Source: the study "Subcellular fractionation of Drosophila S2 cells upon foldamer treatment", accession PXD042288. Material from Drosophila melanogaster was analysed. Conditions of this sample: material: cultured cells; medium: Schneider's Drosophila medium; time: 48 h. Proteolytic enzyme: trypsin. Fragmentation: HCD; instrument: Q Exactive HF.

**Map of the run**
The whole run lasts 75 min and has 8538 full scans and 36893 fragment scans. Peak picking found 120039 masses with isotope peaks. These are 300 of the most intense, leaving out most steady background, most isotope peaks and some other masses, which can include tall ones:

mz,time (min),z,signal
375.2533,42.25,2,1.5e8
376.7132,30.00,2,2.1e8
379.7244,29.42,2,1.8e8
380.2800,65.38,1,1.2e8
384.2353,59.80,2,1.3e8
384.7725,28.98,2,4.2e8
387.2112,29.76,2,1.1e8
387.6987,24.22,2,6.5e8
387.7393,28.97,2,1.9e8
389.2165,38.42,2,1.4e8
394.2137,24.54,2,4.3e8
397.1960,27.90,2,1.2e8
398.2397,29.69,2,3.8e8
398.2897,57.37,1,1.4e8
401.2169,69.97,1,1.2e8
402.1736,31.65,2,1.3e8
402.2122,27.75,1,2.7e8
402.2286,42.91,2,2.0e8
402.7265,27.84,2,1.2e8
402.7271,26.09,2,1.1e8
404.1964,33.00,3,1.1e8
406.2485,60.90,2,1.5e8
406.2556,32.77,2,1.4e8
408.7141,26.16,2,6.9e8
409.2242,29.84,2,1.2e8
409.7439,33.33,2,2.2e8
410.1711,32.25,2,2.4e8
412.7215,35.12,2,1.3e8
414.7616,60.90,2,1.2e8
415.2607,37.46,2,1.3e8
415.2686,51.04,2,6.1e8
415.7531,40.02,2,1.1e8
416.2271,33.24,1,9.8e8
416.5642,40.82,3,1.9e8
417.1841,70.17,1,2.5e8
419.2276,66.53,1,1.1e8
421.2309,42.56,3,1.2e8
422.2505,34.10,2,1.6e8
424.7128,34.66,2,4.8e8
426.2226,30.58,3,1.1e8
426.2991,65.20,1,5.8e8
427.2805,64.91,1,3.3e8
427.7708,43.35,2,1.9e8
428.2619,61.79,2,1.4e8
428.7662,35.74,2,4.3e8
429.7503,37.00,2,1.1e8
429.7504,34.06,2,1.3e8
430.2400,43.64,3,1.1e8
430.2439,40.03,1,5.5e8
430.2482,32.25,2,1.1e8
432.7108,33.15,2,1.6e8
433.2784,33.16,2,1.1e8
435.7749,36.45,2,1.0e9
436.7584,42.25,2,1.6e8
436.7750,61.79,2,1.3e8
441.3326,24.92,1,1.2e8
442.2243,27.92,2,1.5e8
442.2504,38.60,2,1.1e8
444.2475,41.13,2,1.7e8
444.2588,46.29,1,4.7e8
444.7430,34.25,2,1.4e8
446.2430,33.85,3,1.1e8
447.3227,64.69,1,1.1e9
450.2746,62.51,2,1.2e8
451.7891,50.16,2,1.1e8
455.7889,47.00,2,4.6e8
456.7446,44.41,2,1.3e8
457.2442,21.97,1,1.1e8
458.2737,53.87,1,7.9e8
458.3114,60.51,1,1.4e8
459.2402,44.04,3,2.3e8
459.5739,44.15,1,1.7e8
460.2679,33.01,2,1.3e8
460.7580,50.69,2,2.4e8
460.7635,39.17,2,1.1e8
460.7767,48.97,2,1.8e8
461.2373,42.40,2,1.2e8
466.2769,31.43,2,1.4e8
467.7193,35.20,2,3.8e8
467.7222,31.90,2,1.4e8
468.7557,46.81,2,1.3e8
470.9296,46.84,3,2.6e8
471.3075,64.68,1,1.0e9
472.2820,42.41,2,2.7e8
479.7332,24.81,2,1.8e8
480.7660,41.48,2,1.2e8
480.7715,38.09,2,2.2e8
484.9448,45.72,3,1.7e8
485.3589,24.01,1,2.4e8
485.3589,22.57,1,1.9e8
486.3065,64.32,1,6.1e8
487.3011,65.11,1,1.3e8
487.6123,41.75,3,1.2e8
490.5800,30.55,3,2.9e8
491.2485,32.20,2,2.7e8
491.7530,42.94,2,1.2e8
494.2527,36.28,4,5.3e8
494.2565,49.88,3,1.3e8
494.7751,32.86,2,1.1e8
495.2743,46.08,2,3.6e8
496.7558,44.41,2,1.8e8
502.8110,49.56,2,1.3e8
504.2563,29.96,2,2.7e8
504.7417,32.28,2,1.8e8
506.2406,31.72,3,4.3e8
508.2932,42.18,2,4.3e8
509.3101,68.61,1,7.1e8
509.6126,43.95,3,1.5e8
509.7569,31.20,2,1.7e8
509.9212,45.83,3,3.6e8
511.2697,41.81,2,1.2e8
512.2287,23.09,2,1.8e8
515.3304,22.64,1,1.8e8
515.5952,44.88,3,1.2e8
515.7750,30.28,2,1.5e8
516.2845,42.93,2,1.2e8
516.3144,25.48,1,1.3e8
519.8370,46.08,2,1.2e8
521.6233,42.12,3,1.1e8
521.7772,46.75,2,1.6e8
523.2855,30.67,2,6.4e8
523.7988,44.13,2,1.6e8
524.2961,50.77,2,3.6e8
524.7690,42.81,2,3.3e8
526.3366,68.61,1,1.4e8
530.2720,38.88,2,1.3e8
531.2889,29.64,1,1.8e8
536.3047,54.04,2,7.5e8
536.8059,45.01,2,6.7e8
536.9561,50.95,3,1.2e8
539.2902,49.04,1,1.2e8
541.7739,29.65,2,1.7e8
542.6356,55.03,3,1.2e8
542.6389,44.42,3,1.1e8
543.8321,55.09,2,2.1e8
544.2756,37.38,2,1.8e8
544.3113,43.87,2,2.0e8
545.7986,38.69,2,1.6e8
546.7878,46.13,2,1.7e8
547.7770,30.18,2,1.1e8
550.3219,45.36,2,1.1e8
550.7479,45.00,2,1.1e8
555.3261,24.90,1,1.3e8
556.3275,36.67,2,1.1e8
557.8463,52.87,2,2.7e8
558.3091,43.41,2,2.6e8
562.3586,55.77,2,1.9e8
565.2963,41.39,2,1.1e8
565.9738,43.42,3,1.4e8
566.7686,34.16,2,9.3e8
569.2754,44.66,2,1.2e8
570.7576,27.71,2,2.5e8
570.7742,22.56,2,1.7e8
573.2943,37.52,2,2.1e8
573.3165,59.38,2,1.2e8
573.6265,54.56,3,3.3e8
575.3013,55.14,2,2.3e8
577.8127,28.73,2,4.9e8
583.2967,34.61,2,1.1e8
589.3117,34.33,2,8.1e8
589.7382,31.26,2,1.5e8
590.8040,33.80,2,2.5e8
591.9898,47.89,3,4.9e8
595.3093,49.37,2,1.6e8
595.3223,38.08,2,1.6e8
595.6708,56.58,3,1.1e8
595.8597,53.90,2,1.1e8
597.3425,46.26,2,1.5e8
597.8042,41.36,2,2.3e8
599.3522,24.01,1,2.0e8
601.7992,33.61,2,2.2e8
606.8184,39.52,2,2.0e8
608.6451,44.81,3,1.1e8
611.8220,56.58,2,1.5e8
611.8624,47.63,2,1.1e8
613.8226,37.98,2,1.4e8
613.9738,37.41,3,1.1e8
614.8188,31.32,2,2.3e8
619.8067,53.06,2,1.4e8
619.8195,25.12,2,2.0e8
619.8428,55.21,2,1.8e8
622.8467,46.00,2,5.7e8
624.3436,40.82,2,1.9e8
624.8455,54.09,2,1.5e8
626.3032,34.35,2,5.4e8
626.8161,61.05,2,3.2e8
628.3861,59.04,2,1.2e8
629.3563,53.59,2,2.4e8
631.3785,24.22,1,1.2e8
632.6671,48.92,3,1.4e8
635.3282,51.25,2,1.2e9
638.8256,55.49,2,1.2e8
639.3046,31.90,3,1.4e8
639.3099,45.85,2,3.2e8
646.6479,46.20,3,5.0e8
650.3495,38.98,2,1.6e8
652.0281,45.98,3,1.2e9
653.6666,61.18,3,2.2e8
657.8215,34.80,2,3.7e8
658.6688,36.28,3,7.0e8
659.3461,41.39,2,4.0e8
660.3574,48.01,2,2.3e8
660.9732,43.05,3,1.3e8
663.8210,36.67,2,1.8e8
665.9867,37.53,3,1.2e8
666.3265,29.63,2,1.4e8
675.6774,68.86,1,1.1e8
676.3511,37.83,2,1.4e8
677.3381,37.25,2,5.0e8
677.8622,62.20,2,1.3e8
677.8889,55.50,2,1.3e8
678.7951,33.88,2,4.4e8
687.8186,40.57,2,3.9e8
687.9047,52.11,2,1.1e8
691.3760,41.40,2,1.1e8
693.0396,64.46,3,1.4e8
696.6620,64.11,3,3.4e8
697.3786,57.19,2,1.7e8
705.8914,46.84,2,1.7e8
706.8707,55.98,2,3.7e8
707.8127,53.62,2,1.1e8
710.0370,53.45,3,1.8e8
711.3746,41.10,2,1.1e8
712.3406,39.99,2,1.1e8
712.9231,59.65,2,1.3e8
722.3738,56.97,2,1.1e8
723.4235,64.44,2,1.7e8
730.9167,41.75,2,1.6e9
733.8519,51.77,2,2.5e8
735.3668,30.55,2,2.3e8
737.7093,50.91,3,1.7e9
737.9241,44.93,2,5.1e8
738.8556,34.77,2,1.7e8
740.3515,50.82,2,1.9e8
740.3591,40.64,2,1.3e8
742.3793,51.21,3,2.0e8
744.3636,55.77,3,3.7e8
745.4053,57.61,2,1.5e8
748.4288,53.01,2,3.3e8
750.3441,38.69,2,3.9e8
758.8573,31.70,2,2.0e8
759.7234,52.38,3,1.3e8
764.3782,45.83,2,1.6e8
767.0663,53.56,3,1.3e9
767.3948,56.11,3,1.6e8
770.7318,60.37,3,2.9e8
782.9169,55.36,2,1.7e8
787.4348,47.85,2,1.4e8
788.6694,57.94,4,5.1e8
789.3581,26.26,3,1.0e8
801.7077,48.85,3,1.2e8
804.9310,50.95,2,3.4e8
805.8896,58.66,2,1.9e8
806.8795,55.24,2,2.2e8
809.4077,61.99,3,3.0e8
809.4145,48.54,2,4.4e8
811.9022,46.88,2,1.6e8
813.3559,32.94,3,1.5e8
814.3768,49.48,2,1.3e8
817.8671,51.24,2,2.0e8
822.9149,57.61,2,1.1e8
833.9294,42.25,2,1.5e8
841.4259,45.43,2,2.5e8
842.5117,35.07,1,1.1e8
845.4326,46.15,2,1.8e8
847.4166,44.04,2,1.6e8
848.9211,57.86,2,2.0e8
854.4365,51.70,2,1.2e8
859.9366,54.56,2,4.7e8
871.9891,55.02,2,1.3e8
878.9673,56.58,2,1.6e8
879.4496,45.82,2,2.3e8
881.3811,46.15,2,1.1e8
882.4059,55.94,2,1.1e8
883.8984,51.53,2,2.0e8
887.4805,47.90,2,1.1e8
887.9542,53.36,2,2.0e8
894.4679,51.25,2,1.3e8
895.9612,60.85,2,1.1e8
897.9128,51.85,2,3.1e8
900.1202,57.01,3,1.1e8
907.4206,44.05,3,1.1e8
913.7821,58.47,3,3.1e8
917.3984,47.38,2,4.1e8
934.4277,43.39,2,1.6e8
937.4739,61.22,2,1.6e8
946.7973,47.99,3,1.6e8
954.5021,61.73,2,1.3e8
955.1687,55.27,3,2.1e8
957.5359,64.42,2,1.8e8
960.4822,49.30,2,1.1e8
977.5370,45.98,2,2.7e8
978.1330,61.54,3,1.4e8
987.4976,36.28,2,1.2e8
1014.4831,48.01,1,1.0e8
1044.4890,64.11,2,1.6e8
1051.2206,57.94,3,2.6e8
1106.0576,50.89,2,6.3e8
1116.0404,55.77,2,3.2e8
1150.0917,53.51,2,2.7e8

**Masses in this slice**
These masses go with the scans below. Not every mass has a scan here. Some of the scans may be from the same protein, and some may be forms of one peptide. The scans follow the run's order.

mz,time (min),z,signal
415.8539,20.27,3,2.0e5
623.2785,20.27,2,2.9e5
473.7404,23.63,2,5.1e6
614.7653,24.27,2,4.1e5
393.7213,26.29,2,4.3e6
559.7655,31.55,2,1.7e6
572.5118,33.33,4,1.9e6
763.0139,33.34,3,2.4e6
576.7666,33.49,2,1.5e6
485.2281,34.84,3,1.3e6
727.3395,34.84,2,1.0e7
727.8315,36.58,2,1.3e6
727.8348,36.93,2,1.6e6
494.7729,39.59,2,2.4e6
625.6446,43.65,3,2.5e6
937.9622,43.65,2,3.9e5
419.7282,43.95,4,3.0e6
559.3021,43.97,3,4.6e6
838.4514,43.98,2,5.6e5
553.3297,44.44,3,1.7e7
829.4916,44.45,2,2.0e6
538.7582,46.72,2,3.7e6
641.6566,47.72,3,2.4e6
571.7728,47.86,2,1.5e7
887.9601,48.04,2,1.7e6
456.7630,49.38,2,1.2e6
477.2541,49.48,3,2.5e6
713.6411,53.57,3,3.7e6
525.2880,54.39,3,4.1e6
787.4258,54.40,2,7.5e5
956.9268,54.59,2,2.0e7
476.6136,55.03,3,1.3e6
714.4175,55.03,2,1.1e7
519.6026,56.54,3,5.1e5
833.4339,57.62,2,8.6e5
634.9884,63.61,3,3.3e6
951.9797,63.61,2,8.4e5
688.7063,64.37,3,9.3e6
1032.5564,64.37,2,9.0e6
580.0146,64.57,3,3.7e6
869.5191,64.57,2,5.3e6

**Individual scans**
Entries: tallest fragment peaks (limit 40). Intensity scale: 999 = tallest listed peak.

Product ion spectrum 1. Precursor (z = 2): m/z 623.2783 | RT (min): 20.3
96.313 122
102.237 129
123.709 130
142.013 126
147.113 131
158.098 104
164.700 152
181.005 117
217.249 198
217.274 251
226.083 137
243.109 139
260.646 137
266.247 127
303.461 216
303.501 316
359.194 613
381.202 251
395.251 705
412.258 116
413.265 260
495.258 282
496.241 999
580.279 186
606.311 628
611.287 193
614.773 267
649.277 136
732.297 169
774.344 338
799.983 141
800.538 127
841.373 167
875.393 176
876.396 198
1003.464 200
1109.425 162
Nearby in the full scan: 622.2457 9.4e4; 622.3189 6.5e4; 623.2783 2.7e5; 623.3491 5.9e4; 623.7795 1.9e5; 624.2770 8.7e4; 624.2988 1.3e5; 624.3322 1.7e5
Ranking:
1. QNQTYDHPDK (99%)
Source protein: Transportin-1 (Tnpo, Q86PD5)
What each peak is: 359.194: y3, 774.344: y6, 614.773: p-NH3++, 876.396: y7 isotope, 611.287: y5, 875.393: y7, 732.297: b6-H2O, 243.109: b2, 226.083: b2-NH3, 147.113: y1

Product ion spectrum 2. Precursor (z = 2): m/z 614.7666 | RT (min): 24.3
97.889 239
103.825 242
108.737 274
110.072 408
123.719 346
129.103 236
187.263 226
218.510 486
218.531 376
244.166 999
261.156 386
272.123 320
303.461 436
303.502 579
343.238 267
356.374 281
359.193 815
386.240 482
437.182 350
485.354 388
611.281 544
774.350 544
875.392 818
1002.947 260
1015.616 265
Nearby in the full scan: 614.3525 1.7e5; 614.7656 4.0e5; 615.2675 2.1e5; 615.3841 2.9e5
Against scan 1, this peptide measures about 17.02 Da lighter. Recurring here: scan 1's y3, y5, y6 and y7.
Ranking:
1. (pyro)-QNQTYDHPDK (90%)
Source protein: Transportin-1 (Tnpo, Q86PD5)
What each peak is: 875.392: y7, 359.193: y3, 611.281: y5, 774.350: y6, 110.072: immonium H, 437.182: b4-H2O, 129.103: y1-H2O

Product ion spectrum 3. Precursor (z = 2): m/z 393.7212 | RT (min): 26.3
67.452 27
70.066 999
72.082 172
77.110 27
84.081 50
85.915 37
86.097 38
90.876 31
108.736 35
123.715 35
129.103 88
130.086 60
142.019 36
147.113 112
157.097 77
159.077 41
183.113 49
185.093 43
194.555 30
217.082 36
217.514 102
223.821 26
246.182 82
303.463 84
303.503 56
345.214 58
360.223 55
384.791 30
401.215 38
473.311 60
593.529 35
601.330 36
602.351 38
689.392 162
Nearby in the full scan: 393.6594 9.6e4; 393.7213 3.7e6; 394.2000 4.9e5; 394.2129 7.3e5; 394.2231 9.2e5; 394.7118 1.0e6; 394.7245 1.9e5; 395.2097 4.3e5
Ranking:
1. PSELNVK (99%)
Source protein: Heat shock protein 26 (Hsp26, P02517)
What each peak is: 70.066: immonium P, 72.082: immonium V, 689.392: y6, 147.113: y1, 129.103: y1-H2O, 246.182: y2, 157.097: a2, 473.311: y4, 130.086: y1-NH3, 360.223: y3, 84.081: immonium K-NH3, 185.093: b2, 602.351: y5, 86.097: immonium L/I, 217.082: internal SE

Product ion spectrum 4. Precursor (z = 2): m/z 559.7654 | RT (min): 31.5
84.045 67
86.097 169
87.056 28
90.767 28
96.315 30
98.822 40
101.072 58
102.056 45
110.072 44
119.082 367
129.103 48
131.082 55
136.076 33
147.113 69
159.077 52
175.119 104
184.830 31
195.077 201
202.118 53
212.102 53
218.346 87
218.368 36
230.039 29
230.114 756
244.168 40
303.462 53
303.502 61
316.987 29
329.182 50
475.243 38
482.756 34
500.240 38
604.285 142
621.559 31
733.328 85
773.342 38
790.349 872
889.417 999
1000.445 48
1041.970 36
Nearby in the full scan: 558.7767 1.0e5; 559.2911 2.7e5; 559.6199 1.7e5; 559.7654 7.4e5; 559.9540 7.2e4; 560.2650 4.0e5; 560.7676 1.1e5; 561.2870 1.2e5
Ranking:
1. TQVGEENWR (99%)
Source protein: Transportin-1 (Tnpo, Q86PD5)
What each peak is: 889.417: y7, 790.349: y6, 230.114: b2, 604.285: y4, 175.119: y1, 733.328: y5, 84.045: immonium E-H2O, 101.072: immonium Q, 202.118: a2, 212.102: b2-H2O, 329.182: b3, 1000.445: y8-NH3, 102.056: immonium E, 500.240: y8-H2O++, 475.243: y3, 87.056: immonium N

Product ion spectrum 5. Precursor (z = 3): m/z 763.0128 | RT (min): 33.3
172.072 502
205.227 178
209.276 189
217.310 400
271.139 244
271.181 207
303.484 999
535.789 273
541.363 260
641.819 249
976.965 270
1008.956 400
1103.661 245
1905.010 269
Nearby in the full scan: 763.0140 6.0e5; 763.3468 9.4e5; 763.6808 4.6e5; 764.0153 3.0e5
Ranking:
1. GNVEEDDM(ox)VPDREEDIRPR (90%)
Source protein: a variant or close relative of Transportin-1 (Tnpo, Q86PD5)
What each peak is: 172.072: b2, 1008.956: y16++, 535.789: y8++, 541.363: y4, 641.819: y10++, 271.139: b3, 271.181: y4++

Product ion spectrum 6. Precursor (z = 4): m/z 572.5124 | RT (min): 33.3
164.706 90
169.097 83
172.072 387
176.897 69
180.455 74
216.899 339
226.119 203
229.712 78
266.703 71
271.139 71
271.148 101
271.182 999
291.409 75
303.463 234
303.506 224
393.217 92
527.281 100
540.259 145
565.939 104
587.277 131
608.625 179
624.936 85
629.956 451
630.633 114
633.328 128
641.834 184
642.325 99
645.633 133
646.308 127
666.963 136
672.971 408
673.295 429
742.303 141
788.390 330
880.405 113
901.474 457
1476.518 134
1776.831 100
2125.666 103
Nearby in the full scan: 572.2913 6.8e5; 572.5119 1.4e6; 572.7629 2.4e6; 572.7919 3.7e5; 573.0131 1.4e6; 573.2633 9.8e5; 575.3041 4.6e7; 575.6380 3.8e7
The same neutral mass as scan 5, in a different charge state and at about the same time. Shared peaks include that scan's b2, b3, y4++ and y10++.
Ranking:
1. GNVEEDDM(ox)VPDREEDIRPR (90%)
Source protein: a variant or close relative of Transportin-1 (Tnpo, Q86PD5)
What each peak is: 271.182: y4++, 629.956: y15+++, 672.971: y16+++, 172.072: b2, 641.834: y10++, 742.303: internal PDREED, 527.281: y8-NH3++, 393.217: y6++, 271.139: b3

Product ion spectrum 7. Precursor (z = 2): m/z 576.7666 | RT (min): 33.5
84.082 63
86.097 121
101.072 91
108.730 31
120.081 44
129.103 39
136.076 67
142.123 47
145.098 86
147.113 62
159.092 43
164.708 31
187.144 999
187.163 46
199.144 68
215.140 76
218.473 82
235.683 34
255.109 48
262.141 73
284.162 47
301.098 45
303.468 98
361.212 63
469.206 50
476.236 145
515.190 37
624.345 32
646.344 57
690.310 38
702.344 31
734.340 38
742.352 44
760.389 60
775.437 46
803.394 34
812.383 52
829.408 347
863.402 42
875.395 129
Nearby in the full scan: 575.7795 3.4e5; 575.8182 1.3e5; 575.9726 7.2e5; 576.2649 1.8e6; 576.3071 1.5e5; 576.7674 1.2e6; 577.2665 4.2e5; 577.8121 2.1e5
Ranking: none found

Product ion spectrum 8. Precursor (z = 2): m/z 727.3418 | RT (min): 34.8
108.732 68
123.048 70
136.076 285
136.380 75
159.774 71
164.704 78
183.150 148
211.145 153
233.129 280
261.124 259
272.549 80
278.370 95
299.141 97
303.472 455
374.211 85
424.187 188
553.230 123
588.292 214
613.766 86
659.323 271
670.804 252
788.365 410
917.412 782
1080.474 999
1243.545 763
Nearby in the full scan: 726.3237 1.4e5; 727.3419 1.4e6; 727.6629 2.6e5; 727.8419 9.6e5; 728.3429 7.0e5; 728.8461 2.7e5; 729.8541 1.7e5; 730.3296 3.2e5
Ranking:
1. LPYYEEANGNGAR (99%)
Source protein: LD04004p (GstE7, Q8MR33)
What each peak is: 1080.474: y10, 917.412: y9, 1243.545: y11, 788.365: y8, 136.076: immonium Y, 233.129: internal PY-CO, 659.323: y7, 261.124: internal PY, 670.804: y12++, 588.292: y6, 424.187: internal PYY, 211.145: b2, 183.150: a2, 553.230: internal PYYE, 613.766: y11-NH3++, 374.211: b3

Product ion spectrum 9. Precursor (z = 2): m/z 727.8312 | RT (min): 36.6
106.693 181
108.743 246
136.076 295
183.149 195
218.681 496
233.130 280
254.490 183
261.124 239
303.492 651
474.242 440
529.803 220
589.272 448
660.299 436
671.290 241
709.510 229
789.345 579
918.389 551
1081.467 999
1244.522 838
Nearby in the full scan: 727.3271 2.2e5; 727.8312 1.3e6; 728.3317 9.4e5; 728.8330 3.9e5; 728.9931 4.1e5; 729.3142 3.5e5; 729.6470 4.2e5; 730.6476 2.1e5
Against scan 8, the neutral mass is about 0.98 Da heavier. Shifted by that mass: scan 8's y6 to 589.272, y7 to 660.299, y8 to 789.345, y9 to 918.389, y10 to 1081.467.
Ranking:
1. LPYYEEAN(deam)GNGAR (98%)
Source protein: LD04004p (GstE7, Q8MR33)
What each peak is: 1081.467: y10, 1244.522: y11, 789.345: y8, 918.389: y9, 589.272: y6, 474.242: y5, 660.299: y7, 136.076: immonium Y, 233.130: internal PY-CO, 671.290: y12++, 261.124: internal PY, 183.149: a2

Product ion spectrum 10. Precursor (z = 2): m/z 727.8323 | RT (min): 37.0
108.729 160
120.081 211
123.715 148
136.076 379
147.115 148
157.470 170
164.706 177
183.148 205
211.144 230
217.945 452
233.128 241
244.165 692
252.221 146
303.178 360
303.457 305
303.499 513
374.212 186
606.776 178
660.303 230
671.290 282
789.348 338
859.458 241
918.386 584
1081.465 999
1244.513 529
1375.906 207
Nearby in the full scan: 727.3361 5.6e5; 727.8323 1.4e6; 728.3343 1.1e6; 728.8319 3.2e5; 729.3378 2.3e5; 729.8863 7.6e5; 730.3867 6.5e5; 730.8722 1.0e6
Same precursor as scan 9 and at about the same time. A modification may sit on another residue here, which would move the fragments between the two sites. The peaks in common include that scan's y7, y8, y9, y10, y11 and y12++.
Ranking:
1. LPYYEEANGN(deam)GAR (95%)
Source protein: LD04004p (GstE7, Q8MR33)
What each peak is: 1081.465: y10, 918.386: y9, 1244.513: y11, 136.076: immonium Y, 303.178: y3, 789.348: y8, 671.290: y12++, 211.144: b2, 660.303: y7, 183.148: a2, 374.212: b3

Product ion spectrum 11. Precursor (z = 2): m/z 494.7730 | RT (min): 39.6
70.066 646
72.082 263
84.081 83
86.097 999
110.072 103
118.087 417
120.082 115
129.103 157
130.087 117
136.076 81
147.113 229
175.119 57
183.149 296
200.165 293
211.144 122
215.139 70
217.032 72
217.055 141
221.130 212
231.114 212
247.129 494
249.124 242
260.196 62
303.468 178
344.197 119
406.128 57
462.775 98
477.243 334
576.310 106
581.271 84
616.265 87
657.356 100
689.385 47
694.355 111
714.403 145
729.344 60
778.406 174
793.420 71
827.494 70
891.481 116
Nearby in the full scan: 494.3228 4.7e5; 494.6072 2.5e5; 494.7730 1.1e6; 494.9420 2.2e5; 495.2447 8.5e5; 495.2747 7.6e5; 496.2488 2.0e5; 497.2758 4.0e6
Ranking:
1. PLM(ox)EELLK (99%)
Source protein: Transportin-1 (Tnpo, Q86PD5)
What each peak is: 86.097: immonium L/I, 70.066: immonium P, 183.149: a2, 147.113: y1, 778.406: y6, 129.103: y1-H2O, 714.403: y6-CH4SO, 211.144: b2, 130.087: y1-NH3, 891.481: y7, 462.775: p-CH4SO++, 616.265: b5, 84.081: immonium K-NH3, 260.196: y2, 729.344: b6, 406.128: internal M(ox)EE

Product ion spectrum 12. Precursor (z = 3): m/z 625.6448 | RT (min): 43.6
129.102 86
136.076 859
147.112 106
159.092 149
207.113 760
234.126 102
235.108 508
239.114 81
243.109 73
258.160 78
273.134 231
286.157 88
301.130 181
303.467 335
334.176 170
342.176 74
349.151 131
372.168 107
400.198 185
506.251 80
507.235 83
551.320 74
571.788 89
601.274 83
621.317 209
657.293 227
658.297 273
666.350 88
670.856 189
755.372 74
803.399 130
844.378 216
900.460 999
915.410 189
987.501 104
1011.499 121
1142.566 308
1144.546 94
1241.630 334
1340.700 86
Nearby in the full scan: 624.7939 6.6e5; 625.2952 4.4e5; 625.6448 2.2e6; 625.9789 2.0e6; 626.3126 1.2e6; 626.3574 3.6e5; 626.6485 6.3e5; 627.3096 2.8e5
Ranking:
1. YANWVVNQPHDQYLK (99%)
Source protein: Transportin-1 (Tnpo, Q86PD5)
What each peak is: 900.460: y7, 136.076: immonium Y, 207.113: a2, 235.108: b2, 1241.630: y10, 1142.566: y9, 273.134: internal NW-CO, 621.317: y10++, 670.856: y11++, 400.198: internal NWV, 301.130: internal NW, 159.092: immonium W, 349.151: b3, 803.399: y6, 1011.499: y8-NH3, 372.168: internal ANW, 147.112: y1, 571.788: y9++, 286.157: internal WV, 666.350: y5, 1340.700: y11, 129.102: y1-H2O, 506.251: y8-NH3++, 258.160: internal WV-CO, 551.320: y4, 342.176: internal VNQ, 755.372: y12-NH3++, 243.109: internal NQ

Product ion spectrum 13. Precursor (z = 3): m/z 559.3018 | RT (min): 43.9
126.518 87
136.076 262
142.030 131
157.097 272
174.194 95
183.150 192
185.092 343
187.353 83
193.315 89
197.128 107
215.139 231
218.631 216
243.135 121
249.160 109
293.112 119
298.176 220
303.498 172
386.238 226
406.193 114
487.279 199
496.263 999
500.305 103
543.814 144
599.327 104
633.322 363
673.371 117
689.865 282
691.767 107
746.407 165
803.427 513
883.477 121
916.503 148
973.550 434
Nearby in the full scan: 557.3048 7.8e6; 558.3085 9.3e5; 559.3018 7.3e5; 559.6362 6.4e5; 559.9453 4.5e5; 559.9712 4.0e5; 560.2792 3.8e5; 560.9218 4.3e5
Ranking:
1. SPIYELGLGLHPHSR (99%)
Source protein: Heat shock protein 26 (Hsp26, P02517)
What each peak is: 496.263: y4, 803.427: y7, 633.322: y5, 185.092: b2, 689.865: y12++, 157.097: a2, 136.076: immonium Y, 215.139: internal EL-CO, 298.176: b3, 746.407: y6, 916.503: y8, 543.814: y10++, 243.135: internal EL, 293.112: internal YE, 599.327: y11-H2O++

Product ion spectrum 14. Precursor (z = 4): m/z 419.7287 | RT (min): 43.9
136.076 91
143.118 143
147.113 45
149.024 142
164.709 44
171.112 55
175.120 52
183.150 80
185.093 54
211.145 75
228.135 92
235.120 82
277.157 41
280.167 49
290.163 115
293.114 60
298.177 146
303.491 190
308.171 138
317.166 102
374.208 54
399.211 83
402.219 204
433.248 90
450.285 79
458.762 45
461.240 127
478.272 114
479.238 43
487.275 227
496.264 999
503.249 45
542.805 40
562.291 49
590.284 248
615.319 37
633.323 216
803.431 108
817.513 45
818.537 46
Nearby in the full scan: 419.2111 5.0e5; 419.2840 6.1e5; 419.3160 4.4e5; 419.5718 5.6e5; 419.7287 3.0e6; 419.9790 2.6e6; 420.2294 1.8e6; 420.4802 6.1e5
Same neutral mass as scan 13, in a different charge state and at about the same time. Recurring here: that scan's b2, b3, y4, y5 and y7.
Ranking:
1. SPIYELGLGLHPHSR (99%)
Source protein: Heat shock protein 26 (Hsp26, P02517)
What each peak is: 496.264: y4, 590.284: b5, 487.275: y9++, 633.323: y5, 402.219: y7++, 298.177: b3, 143.118: internal LG-CO, 308.171: internal GLH, 461.240: b4, 803.431: y7, 317.166: y5++, 228.135: internal GLG, 136.076: immonium Y, 433.248: a4, 399.211: y3, 235.120: internal HP, 183.150: internal PI-CO, 211.145: internal PI, 293.114: internal YE, 171.112: internal LG, 185.093: b2, 374.208: internal PIY, 175.120: y1, 280.167: b3-H2O, 562.291: a5, 458.762: y8++, 503.249: internal PIYE, 479.238: y4-NH3, 277.157: internal IY, 615.319: y5-H2O

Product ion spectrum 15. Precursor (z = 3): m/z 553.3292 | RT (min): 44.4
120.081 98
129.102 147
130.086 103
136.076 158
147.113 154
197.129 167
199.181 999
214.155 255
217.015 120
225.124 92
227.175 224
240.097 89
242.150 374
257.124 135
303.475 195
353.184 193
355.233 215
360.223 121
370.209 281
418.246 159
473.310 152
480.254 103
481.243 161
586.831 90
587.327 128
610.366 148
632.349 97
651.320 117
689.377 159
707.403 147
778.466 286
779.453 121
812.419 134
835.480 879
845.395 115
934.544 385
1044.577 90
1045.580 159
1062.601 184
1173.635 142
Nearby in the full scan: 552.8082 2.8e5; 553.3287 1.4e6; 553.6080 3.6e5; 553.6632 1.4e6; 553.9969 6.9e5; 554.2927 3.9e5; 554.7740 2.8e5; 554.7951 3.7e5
Ranking:
1. IIQIQQVGPAHLNVK (99%)
Source protein: Heat shock protein 26 (Hsp26, P02517)
What each peak is: 199.181: a2, 835.480: y8, 934.544: y9, 242.150: internal IQ, 778.466: y7, 370.209: internal QIQ, 214.155: internal IQ-CO, 227.175: b2, 355.233: b3, 1062.601: y10, 1045.580: y10-NH3, 418.246: y8++, 147.113: y1, 473.310: y4, 610.366: y5, 129.102: y1-H2O, 707.403: b6-NH3, 1173.635: y11-NH3, 257.124: internal QQ, 587.327: y11-NH3++, 360.223: y3, 130.086: y1-NH3, 632.349: internal PAHLNV

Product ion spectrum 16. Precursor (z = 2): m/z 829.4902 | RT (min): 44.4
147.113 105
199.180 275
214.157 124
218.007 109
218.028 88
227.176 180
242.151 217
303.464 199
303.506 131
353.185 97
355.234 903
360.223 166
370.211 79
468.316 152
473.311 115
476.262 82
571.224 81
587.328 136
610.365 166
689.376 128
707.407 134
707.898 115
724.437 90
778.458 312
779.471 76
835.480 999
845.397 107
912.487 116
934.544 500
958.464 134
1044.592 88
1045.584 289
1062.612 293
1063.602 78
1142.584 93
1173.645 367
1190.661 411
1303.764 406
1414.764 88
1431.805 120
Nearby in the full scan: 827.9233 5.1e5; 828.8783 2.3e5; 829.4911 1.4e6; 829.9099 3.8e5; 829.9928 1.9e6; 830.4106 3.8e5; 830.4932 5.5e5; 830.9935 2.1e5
The same neutral mass as scan 15, in a different charge state and at about the same time. Shared peaks include scan 15's y1, y3, y4, y5, y7, y8, y9 and y10.
Ranking:
1. IIQIQQVGPAHLNVK (99%)
Source protein: Heat shock protein 26 (Hsp26, P02517)
What each peak is: 835.480: y8, 355.234: b3, 934.544: y9, 1190.661: y11, 1303.764: y12, 1173.645: y11-NH3, 778.458: y7, 1062.612: y10, 1045.584: y10-NH3, 199.180: a2, 242.151: internal IQ, 227.176: b2, 360.223: y3, 610.365: y5, 468.316: b4, 587.328: y11-NH3++, 707.407: b6-NH3, 214.157: internal IQ-CO, 1431.805: y13, 473.311: y4, 707.898: y13-NH3++, 147.113: y1, 724.437: b6, 1414.764: y13-NH3, 370.211: internal QIQ

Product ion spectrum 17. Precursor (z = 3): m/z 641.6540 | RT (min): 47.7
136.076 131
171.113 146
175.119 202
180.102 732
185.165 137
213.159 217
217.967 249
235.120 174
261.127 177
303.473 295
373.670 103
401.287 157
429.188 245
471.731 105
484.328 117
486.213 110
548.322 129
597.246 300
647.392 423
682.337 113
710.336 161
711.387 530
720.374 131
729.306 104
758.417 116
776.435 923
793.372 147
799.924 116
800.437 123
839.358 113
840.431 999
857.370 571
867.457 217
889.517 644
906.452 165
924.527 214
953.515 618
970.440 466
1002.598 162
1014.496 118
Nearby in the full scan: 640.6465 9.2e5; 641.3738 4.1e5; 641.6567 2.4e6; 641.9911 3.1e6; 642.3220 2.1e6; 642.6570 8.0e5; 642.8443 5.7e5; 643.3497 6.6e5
Ranking:
1. LMPHM(diox)SQIIEYM(ox)LLR (50%)
2. LM(diox)PHMSQIIEYM(ox)LLR (35%)
The peaks do not settle the modification site.
Source protein: Transportin-1 (Tnpo, Q86PD5)
What each peak is (first sequence): 840.431: y6, 776.435: y6-CH4SO, 889.517: y7-CH4SO, 953.515: y7, 857.370: b7, 711.387: y5, 970.440: b8, 647.392: y5-CH4SO, 429.188: b7++, 175.119: y1, 1002.598: y8-CH4SO, 401.287: y3, 136.076: immonium Y, 548.322: y4, 484.328: y4-CH4SO, 839.358: b7-H2O, 729.306: b6

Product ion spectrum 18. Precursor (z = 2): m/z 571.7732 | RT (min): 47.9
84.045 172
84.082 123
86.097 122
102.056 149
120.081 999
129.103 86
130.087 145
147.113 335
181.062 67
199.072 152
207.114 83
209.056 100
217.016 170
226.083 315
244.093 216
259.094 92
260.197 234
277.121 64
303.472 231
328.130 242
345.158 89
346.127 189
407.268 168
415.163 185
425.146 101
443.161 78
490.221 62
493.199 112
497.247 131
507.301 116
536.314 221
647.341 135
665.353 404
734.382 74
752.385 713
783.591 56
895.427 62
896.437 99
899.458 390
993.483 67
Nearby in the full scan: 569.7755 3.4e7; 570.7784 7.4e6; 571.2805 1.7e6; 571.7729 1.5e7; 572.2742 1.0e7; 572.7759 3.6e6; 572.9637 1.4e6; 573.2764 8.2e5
Ranking:
1. ENFSEEFLK (99%)
Source protein: LD04004p (GstE7, Q8MR33)
What each peak is: 120.081: immonium F, 752.385: y6, 665.353: y5, 899.458: y7, 147.113: y1, 226.083: b2-H2O, 260.197: y2, 536.314: y4, 244.093: b2, 346.127: internal SEE, 84.045: immonium E-H2O, 407.268: y3, 102.056: a1, 130.087: y1-NH3, 647.341: y5-H2O, 84.082: immonium K-NH3, 86.097: immonium L/I, 493.199: internal FSEE, 259.094: internal EE, 129.103: y1-H2O, 734.382: y6-H2O, 277.121: internal EF

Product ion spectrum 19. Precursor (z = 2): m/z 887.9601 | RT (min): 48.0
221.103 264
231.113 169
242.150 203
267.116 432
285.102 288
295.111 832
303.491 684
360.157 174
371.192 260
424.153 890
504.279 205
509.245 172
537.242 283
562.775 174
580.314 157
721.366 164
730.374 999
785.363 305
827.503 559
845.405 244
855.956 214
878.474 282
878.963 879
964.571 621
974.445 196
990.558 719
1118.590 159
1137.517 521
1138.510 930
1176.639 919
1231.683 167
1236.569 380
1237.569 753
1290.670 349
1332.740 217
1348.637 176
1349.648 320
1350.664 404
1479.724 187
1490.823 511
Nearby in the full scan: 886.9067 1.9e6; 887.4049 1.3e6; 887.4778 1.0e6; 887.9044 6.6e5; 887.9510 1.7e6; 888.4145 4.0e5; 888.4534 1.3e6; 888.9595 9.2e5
Ranking:
1. M(ox)HGTTLQPEIVEYIK (90%)
Source protein: Transportin-1 (Tnpo, Q86PD5)
What each peak is: 878.963: p-H2O++, 990.558: y8, 1490.823: y13, 785.363: b7, 285.102: b2, 221.103: b2-CH4SO, 1332.740: y11, 855.956: p-CH4SO++, 562.775: b10++, 1231.683: y10, 721.366: b7-CH4SO, 1118.590: y9
Further peaks fit a co-eluting peptide: M(ox)FEIVYEDPETQQK [z=2] - 295.111: b2, 424.153: b3, 504.279: y4, 537.242: b4, 730.374: y6, 845.405: y7, 974.445: y8, 1236.569: y10

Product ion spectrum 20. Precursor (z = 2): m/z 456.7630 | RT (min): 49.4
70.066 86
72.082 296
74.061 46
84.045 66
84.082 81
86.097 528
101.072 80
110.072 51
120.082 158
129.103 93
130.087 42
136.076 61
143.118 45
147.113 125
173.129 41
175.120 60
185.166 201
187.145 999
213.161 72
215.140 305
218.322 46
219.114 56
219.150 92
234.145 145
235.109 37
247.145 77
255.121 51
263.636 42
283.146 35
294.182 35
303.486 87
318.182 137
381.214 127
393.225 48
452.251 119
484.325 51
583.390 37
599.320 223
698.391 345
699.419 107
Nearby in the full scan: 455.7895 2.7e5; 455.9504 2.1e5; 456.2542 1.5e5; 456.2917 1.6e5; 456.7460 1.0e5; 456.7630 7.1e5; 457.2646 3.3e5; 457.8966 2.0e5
Ranking:
1. TLVFAFSK (99%)
Source protein: Transportin-1 (Tnpo, Q86PD5)
What each peak is: 187.145: a2, 86.097: immonium L/I, 698.391: y6, 215.140: b2, 72.082: immonium V, 599.320: y5, 185.166: internal LV-CO, 120.082: immonium F, 234.145: y2, 318.182: internal VFA, 381.214: y3, 147.113: y1, 452.251: y4, 129.103: y1-H2O, 219.150: internal VF-CO, 84.082: immonium K-NH3, 247.145: internal VF, 213.161: internal LV, 219.114: internal FA, 74.061: a1, 130.087: y1-NH3, 235.109: internal FS

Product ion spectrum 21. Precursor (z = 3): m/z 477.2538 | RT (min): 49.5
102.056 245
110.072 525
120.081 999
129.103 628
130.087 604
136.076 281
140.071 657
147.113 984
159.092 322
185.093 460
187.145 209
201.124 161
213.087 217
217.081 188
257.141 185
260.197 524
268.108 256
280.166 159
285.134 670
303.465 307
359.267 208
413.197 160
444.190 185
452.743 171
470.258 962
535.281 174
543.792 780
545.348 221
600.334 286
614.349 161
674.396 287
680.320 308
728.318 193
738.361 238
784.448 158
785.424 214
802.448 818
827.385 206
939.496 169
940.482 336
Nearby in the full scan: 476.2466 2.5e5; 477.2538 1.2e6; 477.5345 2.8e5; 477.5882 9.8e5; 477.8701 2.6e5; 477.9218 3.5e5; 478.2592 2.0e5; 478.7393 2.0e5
Ranking:
1. ETLFHQEWVIK (99%)
Source protein: Transportin-1 (Tnpo, Q86PD5)
What each peak is: 120.081: immonium F, 147.113: y1, 470.258: y7++, 802.448: y6, 543.792: y8++, 285.134: internal FH, 129.103: y1-H2O, 130.087: y1-NH3, 110.072: immonium H, 260.197: y2, 159.092: immonium W, 674.396: y5, 600.334: y9++, 102.056: a1, 738.361: b6-H2O, 545.348: y4, 213.087: b2-H2O, 785.424: y6-NH3, 359.267: y3, 257.141: internal FH-CO, 444.190: internal QEW, 535.281: y8-NH3++, 413.197: internal FHQ

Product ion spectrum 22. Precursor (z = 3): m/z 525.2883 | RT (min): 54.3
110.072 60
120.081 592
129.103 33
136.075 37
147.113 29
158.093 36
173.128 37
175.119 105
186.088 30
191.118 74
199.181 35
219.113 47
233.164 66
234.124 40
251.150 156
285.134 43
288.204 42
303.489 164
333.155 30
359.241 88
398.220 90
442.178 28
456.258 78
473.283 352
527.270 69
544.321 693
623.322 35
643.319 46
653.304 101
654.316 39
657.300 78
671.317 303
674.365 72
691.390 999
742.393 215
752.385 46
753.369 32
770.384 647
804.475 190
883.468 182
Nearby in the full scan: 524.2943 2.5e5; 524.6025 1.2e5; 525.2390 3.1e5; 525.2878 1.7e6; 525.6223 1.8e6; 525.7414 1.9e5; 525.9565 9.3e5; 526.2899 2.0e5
Ranking:
1. LHFESGVIFANALR (99%)
Source protein: LD04004p (GstE7, Q8MR33)
What each peak is: 691.390: y6, 544.321: y5, 770.384: b7, 120.081: immonium F, 473.283: y4, 671.317: b6, 742.393: a7, 804.475: y7, 883.468: b8, 251.150: b2, 175.119: y1, 653.304: b6-H2O, 398.220: b3, 359.241: y3, 456.258: y4-NH3, 191.118: internal FA-CO, 674.365: y6-NH3, 110.072: immonium H, 219.113: internal FA, 643.319: a6, 285.134: internal HF, 288.204: y2, 158.093: y1-NH3, 333.155: internal FAN, 186.088: internal AN

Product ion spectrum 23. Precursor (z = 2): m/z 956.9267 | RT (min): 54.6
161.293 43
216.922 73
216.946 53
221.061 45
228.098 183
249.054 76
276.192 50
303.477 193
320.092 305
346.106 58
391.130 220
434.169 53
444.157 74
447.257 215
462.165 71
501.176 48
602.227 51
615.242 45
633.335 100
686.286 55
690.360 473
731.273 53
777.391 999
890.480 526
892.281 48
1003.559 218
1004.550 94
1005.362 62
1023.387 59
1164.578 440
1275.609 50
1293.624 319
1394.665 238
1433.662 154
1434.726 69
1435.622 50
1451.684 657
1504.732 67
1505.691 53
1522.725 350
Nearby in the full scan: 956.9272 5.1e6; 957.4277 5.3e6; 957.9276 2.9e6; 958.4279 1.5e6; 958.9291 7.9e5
Ranking:
1. C[+58.0055]SAAALDVLANVFREDC[+58.0055] (30%)
Source protein: Transportin-1 (Tnpo, Q86PD5), if the peptide is right
What each peak is: 1451.684: y12, 1522.725: y13, 320.092: b3, 391.130: b4, 249.054: b2, 444.157: b5-H2O, 462.165: b5, 434.169: a5, 1505.691: y13-NH3, 221.061: a2

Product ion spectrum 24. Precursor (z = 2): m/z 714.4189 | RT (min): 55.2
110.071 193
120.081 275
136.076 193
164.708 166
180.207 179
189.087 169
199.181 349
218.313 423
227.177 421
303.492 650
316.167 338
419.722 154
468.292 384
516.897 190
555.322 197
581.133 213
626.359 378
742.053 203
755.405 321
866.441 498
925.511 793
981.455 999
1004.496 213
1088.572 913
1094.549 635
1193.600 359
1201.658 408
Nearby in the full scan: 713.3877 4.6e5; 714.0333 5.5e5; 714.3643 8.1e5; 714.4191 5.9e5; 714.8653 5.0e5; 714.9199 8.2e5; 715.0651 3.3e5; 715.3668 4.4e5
Ranking:
1. LILYGLEASPPVR (99%)
Source protein: LD04004p (GstE7, Q8MR33)
What each peak is: 1088.572: y10, 925.511: y9, 227.177: b2, 1201.658: y11, 468.292: y4, 626.359: y6, 199.181: a2, 755.405: y7, 555.322: y5, 136.076: immonium Y

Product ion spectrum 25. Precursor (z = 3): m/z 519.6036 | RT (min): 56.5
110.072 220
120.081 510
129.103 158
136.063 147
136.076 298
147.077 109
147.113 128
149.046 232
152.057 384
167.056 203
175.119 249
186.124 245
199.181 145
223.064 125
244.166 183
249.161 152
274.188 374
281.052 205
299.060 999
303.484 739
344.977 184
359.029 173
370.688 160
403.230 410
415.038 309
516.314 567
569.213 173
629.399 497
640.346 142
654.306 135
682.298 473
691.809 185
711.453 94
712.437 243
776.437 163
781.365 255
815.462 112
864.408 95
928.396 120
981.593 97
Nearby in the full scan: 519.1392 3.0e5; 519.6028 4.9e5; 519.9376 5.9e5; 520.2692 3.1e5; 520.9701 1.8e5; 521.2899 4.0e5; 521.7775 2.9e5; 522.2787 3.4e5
Ranking:
1. NVC[+58.0055]HGLVM[+15.9949]LLEVR (90%)
Source protein: Transportin-1 (Tnpo, Q86PD5)
What each peak is: 516.314: y4, 629.399: y5, 682.298: b6, 403.230: y3, 274.188: y2, 781.365: b7, 175.119: y1, 186.124: a2, 712.437: y6-CH4SO, 110.072: immonium H, 569.213: b5, 776.437: y6, 654.306: a6, 928.396: b8, 864.408: b8-CH4SO

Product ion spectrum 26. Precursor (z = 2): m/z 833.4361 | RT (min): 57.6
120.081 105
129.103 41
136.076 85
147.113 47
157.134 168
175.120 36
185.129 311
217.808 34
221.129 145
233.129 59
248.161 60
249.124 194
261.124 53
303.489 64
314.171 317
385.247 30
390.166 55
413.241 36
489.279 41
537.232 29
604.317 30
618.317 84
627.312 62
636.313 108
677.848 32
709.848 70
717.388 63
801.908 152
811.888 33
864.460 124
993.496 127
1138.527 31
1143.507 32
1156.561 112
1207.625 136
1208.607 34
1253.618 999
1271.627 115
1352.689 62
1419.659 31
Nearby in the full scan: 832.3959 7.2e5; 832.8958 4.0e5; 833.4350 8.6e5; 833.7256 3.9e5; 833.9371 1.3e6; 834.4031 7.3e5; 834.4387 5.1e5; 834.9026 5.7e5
Ranking:
1. ALEVPYEFVEVNTR (90%)
Source protein: LD04004p (GstE7, Q8MR33)
What each peak is: 1253.618: y10, 314.171: b3, 185.129: b2, 157.134: a2, 993.496: y8, 864.460: y7, 1156.561: y9, 120.081: immonium F, 136.076: immonium Y, 618.317: y5, 717.388: y6, 1352.689: y11, 627.312: y10++, 233.129: internal PY-CO, 390.166: internal PYE, 261.124: internal PY, 489.279: y4, 413.241: b4, 175.120: y1, 385.247: a4, 537.232: internal PYEF

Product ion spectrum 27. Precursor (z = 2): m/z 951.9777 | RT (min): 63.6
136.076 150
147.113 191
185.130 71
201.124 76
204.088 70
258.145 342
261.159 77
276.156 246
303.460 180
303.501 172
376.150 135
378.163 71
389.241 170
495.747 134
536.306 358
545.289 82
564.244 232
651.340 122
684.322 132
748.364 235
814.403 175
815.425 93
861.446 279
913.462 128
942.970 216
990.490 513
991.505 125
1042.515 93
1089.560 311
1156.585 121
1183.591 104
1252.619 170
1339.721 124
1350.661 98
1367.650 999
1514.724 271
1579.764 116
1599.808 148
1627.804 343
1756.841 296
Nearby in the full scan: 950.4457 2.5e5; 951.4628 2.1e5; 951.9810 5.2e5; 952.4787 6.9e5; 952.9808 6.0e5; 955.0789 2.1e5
Ranking:
1. ERYDAIIEVYDFLEK (90%)
2. REYDAIIEVYDFLEK (10%)
These differ by one swap of neighbours.
Source protein: LD04004p (GstE7, Q8MR33)
What each peak is (first sequence): 1367.650: b11, 990.490: b8, 536.306: y4, 1627.804: b13, 258.145: y2-H2O, 1089.560: b9, 1756.841: b14, 861.446: b7, 1514.724: b12, 276.156: y2, 748.364: b6, 564.244: b4, 942.970: p-H2O++, 147.113: y1, 814.403: y6, 389.241: y3, 1252.619: b10, 136.076: immonium Y, 1599.808: y13-H2O, 495.747: b8++, 684.322: b11++, 913.462: y7, 1339.721: y11, 651.340: y5, 1042.515: y8, 545.289: b9++, 261.159: internal FL, 185.130: internal AI

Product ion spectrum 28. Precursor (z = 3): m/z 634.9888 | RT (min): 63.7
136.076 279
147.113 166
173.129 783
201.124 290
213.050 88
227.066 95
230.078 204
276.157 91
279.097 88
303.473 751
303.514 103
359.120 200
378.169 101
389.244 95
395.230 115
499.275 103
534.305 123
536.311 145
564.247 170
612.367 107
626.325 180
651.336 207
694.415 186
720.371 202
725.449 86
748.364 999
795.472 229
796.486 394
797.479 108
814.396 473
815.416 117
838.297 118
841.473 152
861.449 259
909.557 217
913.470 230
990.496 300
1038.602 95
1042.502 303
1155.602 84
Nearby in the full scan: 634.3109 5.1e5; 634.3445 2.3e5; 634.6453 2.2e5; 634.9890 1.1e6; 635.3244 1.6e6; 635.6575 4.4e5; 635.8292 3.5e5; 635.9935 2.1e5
Same neutral mass as scan 27, at another charge and at about the same time. The peaks in common include scan 27's y1, y2, y3, y4, y5, y6, y7 and y8.
Ranking:
1. ERYDAIIEVYDFLEK (99%)
Source protein: LD04004p (GstE7, Q8MR33)
What each peak is: 748.364: b6, 814.396: y6, 1042.502: y8, 990.496: b8, 136.076: immonium Y, 861.449: b7, 913.470: y7, 651.336: y5, 720.371: a6, 626.325: y10-NH3++, 564.247: b4, 147.113: y1, 536.311: y4, 378.169: internal VYD, 389.244: y3, 276.157: y2, 279.097: internal YD, 1155.602: y9

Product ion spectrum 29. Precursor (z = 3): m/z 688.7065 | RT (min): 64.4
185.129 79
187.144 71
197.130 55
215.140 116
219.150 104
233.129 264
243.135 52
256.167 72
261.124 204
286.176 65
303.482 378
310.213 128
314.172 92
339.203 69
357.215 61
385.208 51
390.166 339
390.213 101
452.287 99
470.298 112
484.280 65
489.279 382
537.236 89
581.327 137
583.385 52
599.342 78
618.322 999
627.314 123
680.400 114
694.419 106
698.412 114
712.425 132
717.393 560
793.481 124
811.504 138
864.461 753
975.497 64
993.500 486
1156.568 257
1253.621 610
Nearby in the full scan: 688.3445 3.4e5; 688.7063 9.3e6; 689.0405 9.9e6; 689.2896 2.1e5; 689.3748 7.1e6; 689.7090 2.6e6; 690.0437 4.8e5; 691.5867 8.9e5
Against scan 26, this peptide measures about 398.24 Da heavier. Recurring here: that scan's y4, y5, y6, y7, y8, y9, y10 and y10++. Shifted by that mass: scan 26's b3 to 712.425 (b7 here).
Ranking:
1. LTLAALEVPYEFVEVNTR (99%)
Source protein: LD04004p (GstE7, Q8MR33)
What each peak is: 618.322: y5, 864.461: y7, 1253.621: y10, 717.393: y6, 993.500: y8, 489.279: y4, 390.166: internal PYE, 233.129: internal PY-CO, 1156.568: y9, 261.124: internal PY, 712.425: b7, 310.213: b3-H2O, 793.481: b8-H2O, 627.314: y10++, 215.140: b2, 470.298: b5, 694.419: b7-H2O, 390.213: y3, 452.287: b5-H2O, 314.172: internal ALE, 537.236: internal PYEF, 185.129: internal LA, 256.167: internal LAA, 187.144: a2, 286.176: internal TLA, 975.497: y8-H2O, 357.215: internal TLAA, 197.130: b2-H2O, 583.385: b6, 243.135: internal LE, 385.208: internal AALE

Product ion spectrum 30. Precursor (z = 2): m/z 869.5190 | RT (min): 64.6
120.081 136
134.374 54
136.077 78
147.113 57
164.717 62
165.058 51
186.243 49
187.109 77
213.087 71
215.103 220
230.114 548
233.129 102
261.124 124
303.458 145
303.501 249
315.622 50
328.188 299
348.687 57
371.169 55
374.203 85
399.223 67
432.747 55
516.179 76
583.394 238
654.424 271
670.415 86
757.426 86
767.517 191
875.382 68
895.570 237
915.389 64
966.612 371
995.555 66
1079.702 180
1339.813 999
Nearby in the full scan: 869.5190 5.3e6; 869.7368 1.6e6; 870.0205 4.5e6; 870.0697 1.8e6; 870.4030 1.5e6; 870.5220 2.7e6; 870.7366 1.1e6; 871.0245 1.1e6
Ranking:
1. DVLAPYLAQLAPVLVR (99%)
Source protein: Transportin-1 (Tnpo, Q86PD5)
What each peak is: 1339.813: y12, 966.612: y9, 328.188: b3, 654.424: y6, 583.394: y5, 895.570: y8, 215.103: b2, 767.517: y7, 1079.702: y10, 261.124: internal PY, 233.129: internal PY-CO, 670.415: y12++, 136.077: immonium Y, 187.109: a2, 399.223: b4

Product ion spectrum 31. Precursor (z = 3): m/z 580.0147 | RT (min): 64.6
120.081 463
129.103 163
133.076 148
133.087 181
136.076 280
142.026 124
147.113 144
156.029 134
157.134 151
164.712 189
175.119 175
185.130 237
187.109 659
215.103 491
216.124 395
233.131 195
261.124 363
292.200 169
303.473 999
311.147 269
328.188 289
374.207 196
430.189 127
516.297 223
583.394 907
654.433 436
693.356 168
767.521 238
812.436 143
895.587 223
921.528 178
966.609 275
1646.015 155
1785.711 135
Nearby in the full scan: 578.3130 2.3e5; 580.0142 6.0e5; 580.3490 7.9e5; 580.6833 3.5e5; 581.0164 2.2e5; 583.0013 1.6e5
The same neutral mass as scan 30, in a different charge state and at about the same time. The peaks in common include scan 30's b2, b3, y5, y6, y7 and y9.
Ranking:
1. DVLAPYLAQLAPVLVR (99%)
Source protein: Transportin-1 (Tnpo, Q86PD5)
What each peak is: 583.394: y5, 187.109: a2, 215.103: b2, 654.433: y6, 261.124: internal PY, 328.188: b3, 136.076: immonium Y, 966.609: y9, 767.521: y7, 185.130: internal LA, 374.207: internal PYL, 233.131: internal PY-CO, 175.119: y1, 292.200: y5++, 157.134: internal LA-CO

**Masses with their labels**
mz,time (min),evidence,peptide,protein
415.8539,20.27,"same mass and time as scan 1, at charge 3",QNQTYDHPDK,Tnpo
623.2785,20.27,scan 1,QNQTYDHPDK,Tnpo
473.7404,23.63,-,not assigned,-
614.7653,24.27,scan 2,(pyro)-QNQTYDHPDK,Tnpo
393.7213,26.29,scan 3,PSELNVK,Hsp26
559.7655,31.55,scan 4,TQVGEENWR,Tnpo
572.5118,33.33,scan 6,GNVEEDDM(ox)VPDREEDIRPR,a variant or close relative of Tnpo
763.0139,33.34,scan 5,GNVEEDDM(ox)VPDREEDIRPR,a variant or close relative of Tnpo
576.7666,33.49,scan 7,not assigned,-
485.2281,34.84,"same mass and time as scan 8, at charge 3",LPYYEEANGNGAR,GstE7
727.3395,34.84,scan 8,LPYYEEANGNGAR,GstE7
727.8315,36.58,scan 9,LPYYEEAN(deam)GNGAR,GstE7
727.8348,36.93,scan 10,LPYYEEANGN(deam)GAR,GstE7
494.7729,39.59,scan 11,PLM(ox)EELLK,Tnpo
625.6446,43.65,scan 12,YANWVVNQPHDQYLK,Tnpo
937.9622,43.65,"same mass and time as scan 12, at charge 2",YANWVVNQPHDQYLK,Tnpo
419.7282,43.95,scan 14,SPIYELGLGLHPHSR,Hsp26
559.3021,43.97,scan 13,SPIYELGLGLHPHSR,Hsp26
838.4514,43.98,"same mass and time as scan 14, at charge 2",SPIYELGLGLHPHSR,Hsp26
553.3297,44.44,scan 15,IIQIQQVGPAHLNVK,Hsp26
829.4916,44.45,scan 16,IIQIQQVGPAHLNVK,Hsp26
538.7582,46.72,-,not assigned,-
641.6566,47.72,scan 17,LMPHM(diox)SQIIEYM(ox)LLR (site uncertain),Tnpo
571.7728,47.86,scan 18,ENFSEEFLK,GstE7
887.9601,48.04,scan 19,M(ox)HGTTLQPEIVEYIK,Tnpo
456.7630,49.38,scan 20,TLVFAFSK,Tnpo
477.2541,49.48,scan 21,ETLFHQEWVIK,Tnpo
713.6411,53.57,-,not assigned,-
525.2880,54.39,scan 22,LHFESGVIFANALR,GstE7
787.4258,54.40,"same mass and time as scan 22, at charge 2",LHFESGVIFANALR,GstE7
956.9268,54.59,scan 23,C[+58.0055]SAAALDVLANVFREDC[+58.0055] (only a guess),"Tnpo, if the peptide is right"
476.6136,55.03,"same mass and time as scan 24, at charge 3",LILYGLEASPPVR,GstE7
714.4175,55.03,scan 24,LILYGLEASPPVR,GstE7
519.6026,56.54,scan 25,NVC[+58.0055]HGLVM[+15.9949]LLEVR,Tnpo
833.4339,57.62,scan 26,ALEVPYEFVEVNTR,GstE7
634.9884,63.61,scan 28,ERYDAIIEVYDFLEK,GstE7
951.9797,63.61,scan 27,ERYDAIIEVYDFLEK,GstE7
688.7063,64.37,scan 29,LTLAALEVPYEFVEVNTR,GstE7
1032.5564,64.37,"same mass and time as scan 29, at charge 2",LTLAALEVPYEFVEVNTR,GstE7
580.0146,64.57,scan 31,DVLAPYLAQLAPVLVR,Tnpo
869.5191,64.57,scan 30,DVLAPYLAQLAPVLVR,Tnpo

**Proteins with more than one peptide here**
- Scans 1, 2, 4, 5, 6, 11, 12, 17, 19, 20, 21, 25, 30 and 31: 11 peptides of Transportin-1 (Tnpo, Q86PD5) or of its close relatives. Scan 23 may belong here too.
- Scans 3, 13, 14, 15 and 16: 3 peptides of Heat shock protein 26 (Hsp26, P02517). These scans cover residues 18-32, 100-106 and 175-189 of its 208 residues.
- Scans 8, 9, 10, 18, 22, 24, 26, 27, 28 and 29: 7 peptides of LD04004p (GstE7, Q8MR33). These scans cover residues 10-22, 26-43, 46-54, 106-119, 136-150 and 201-213 of its 229 residues.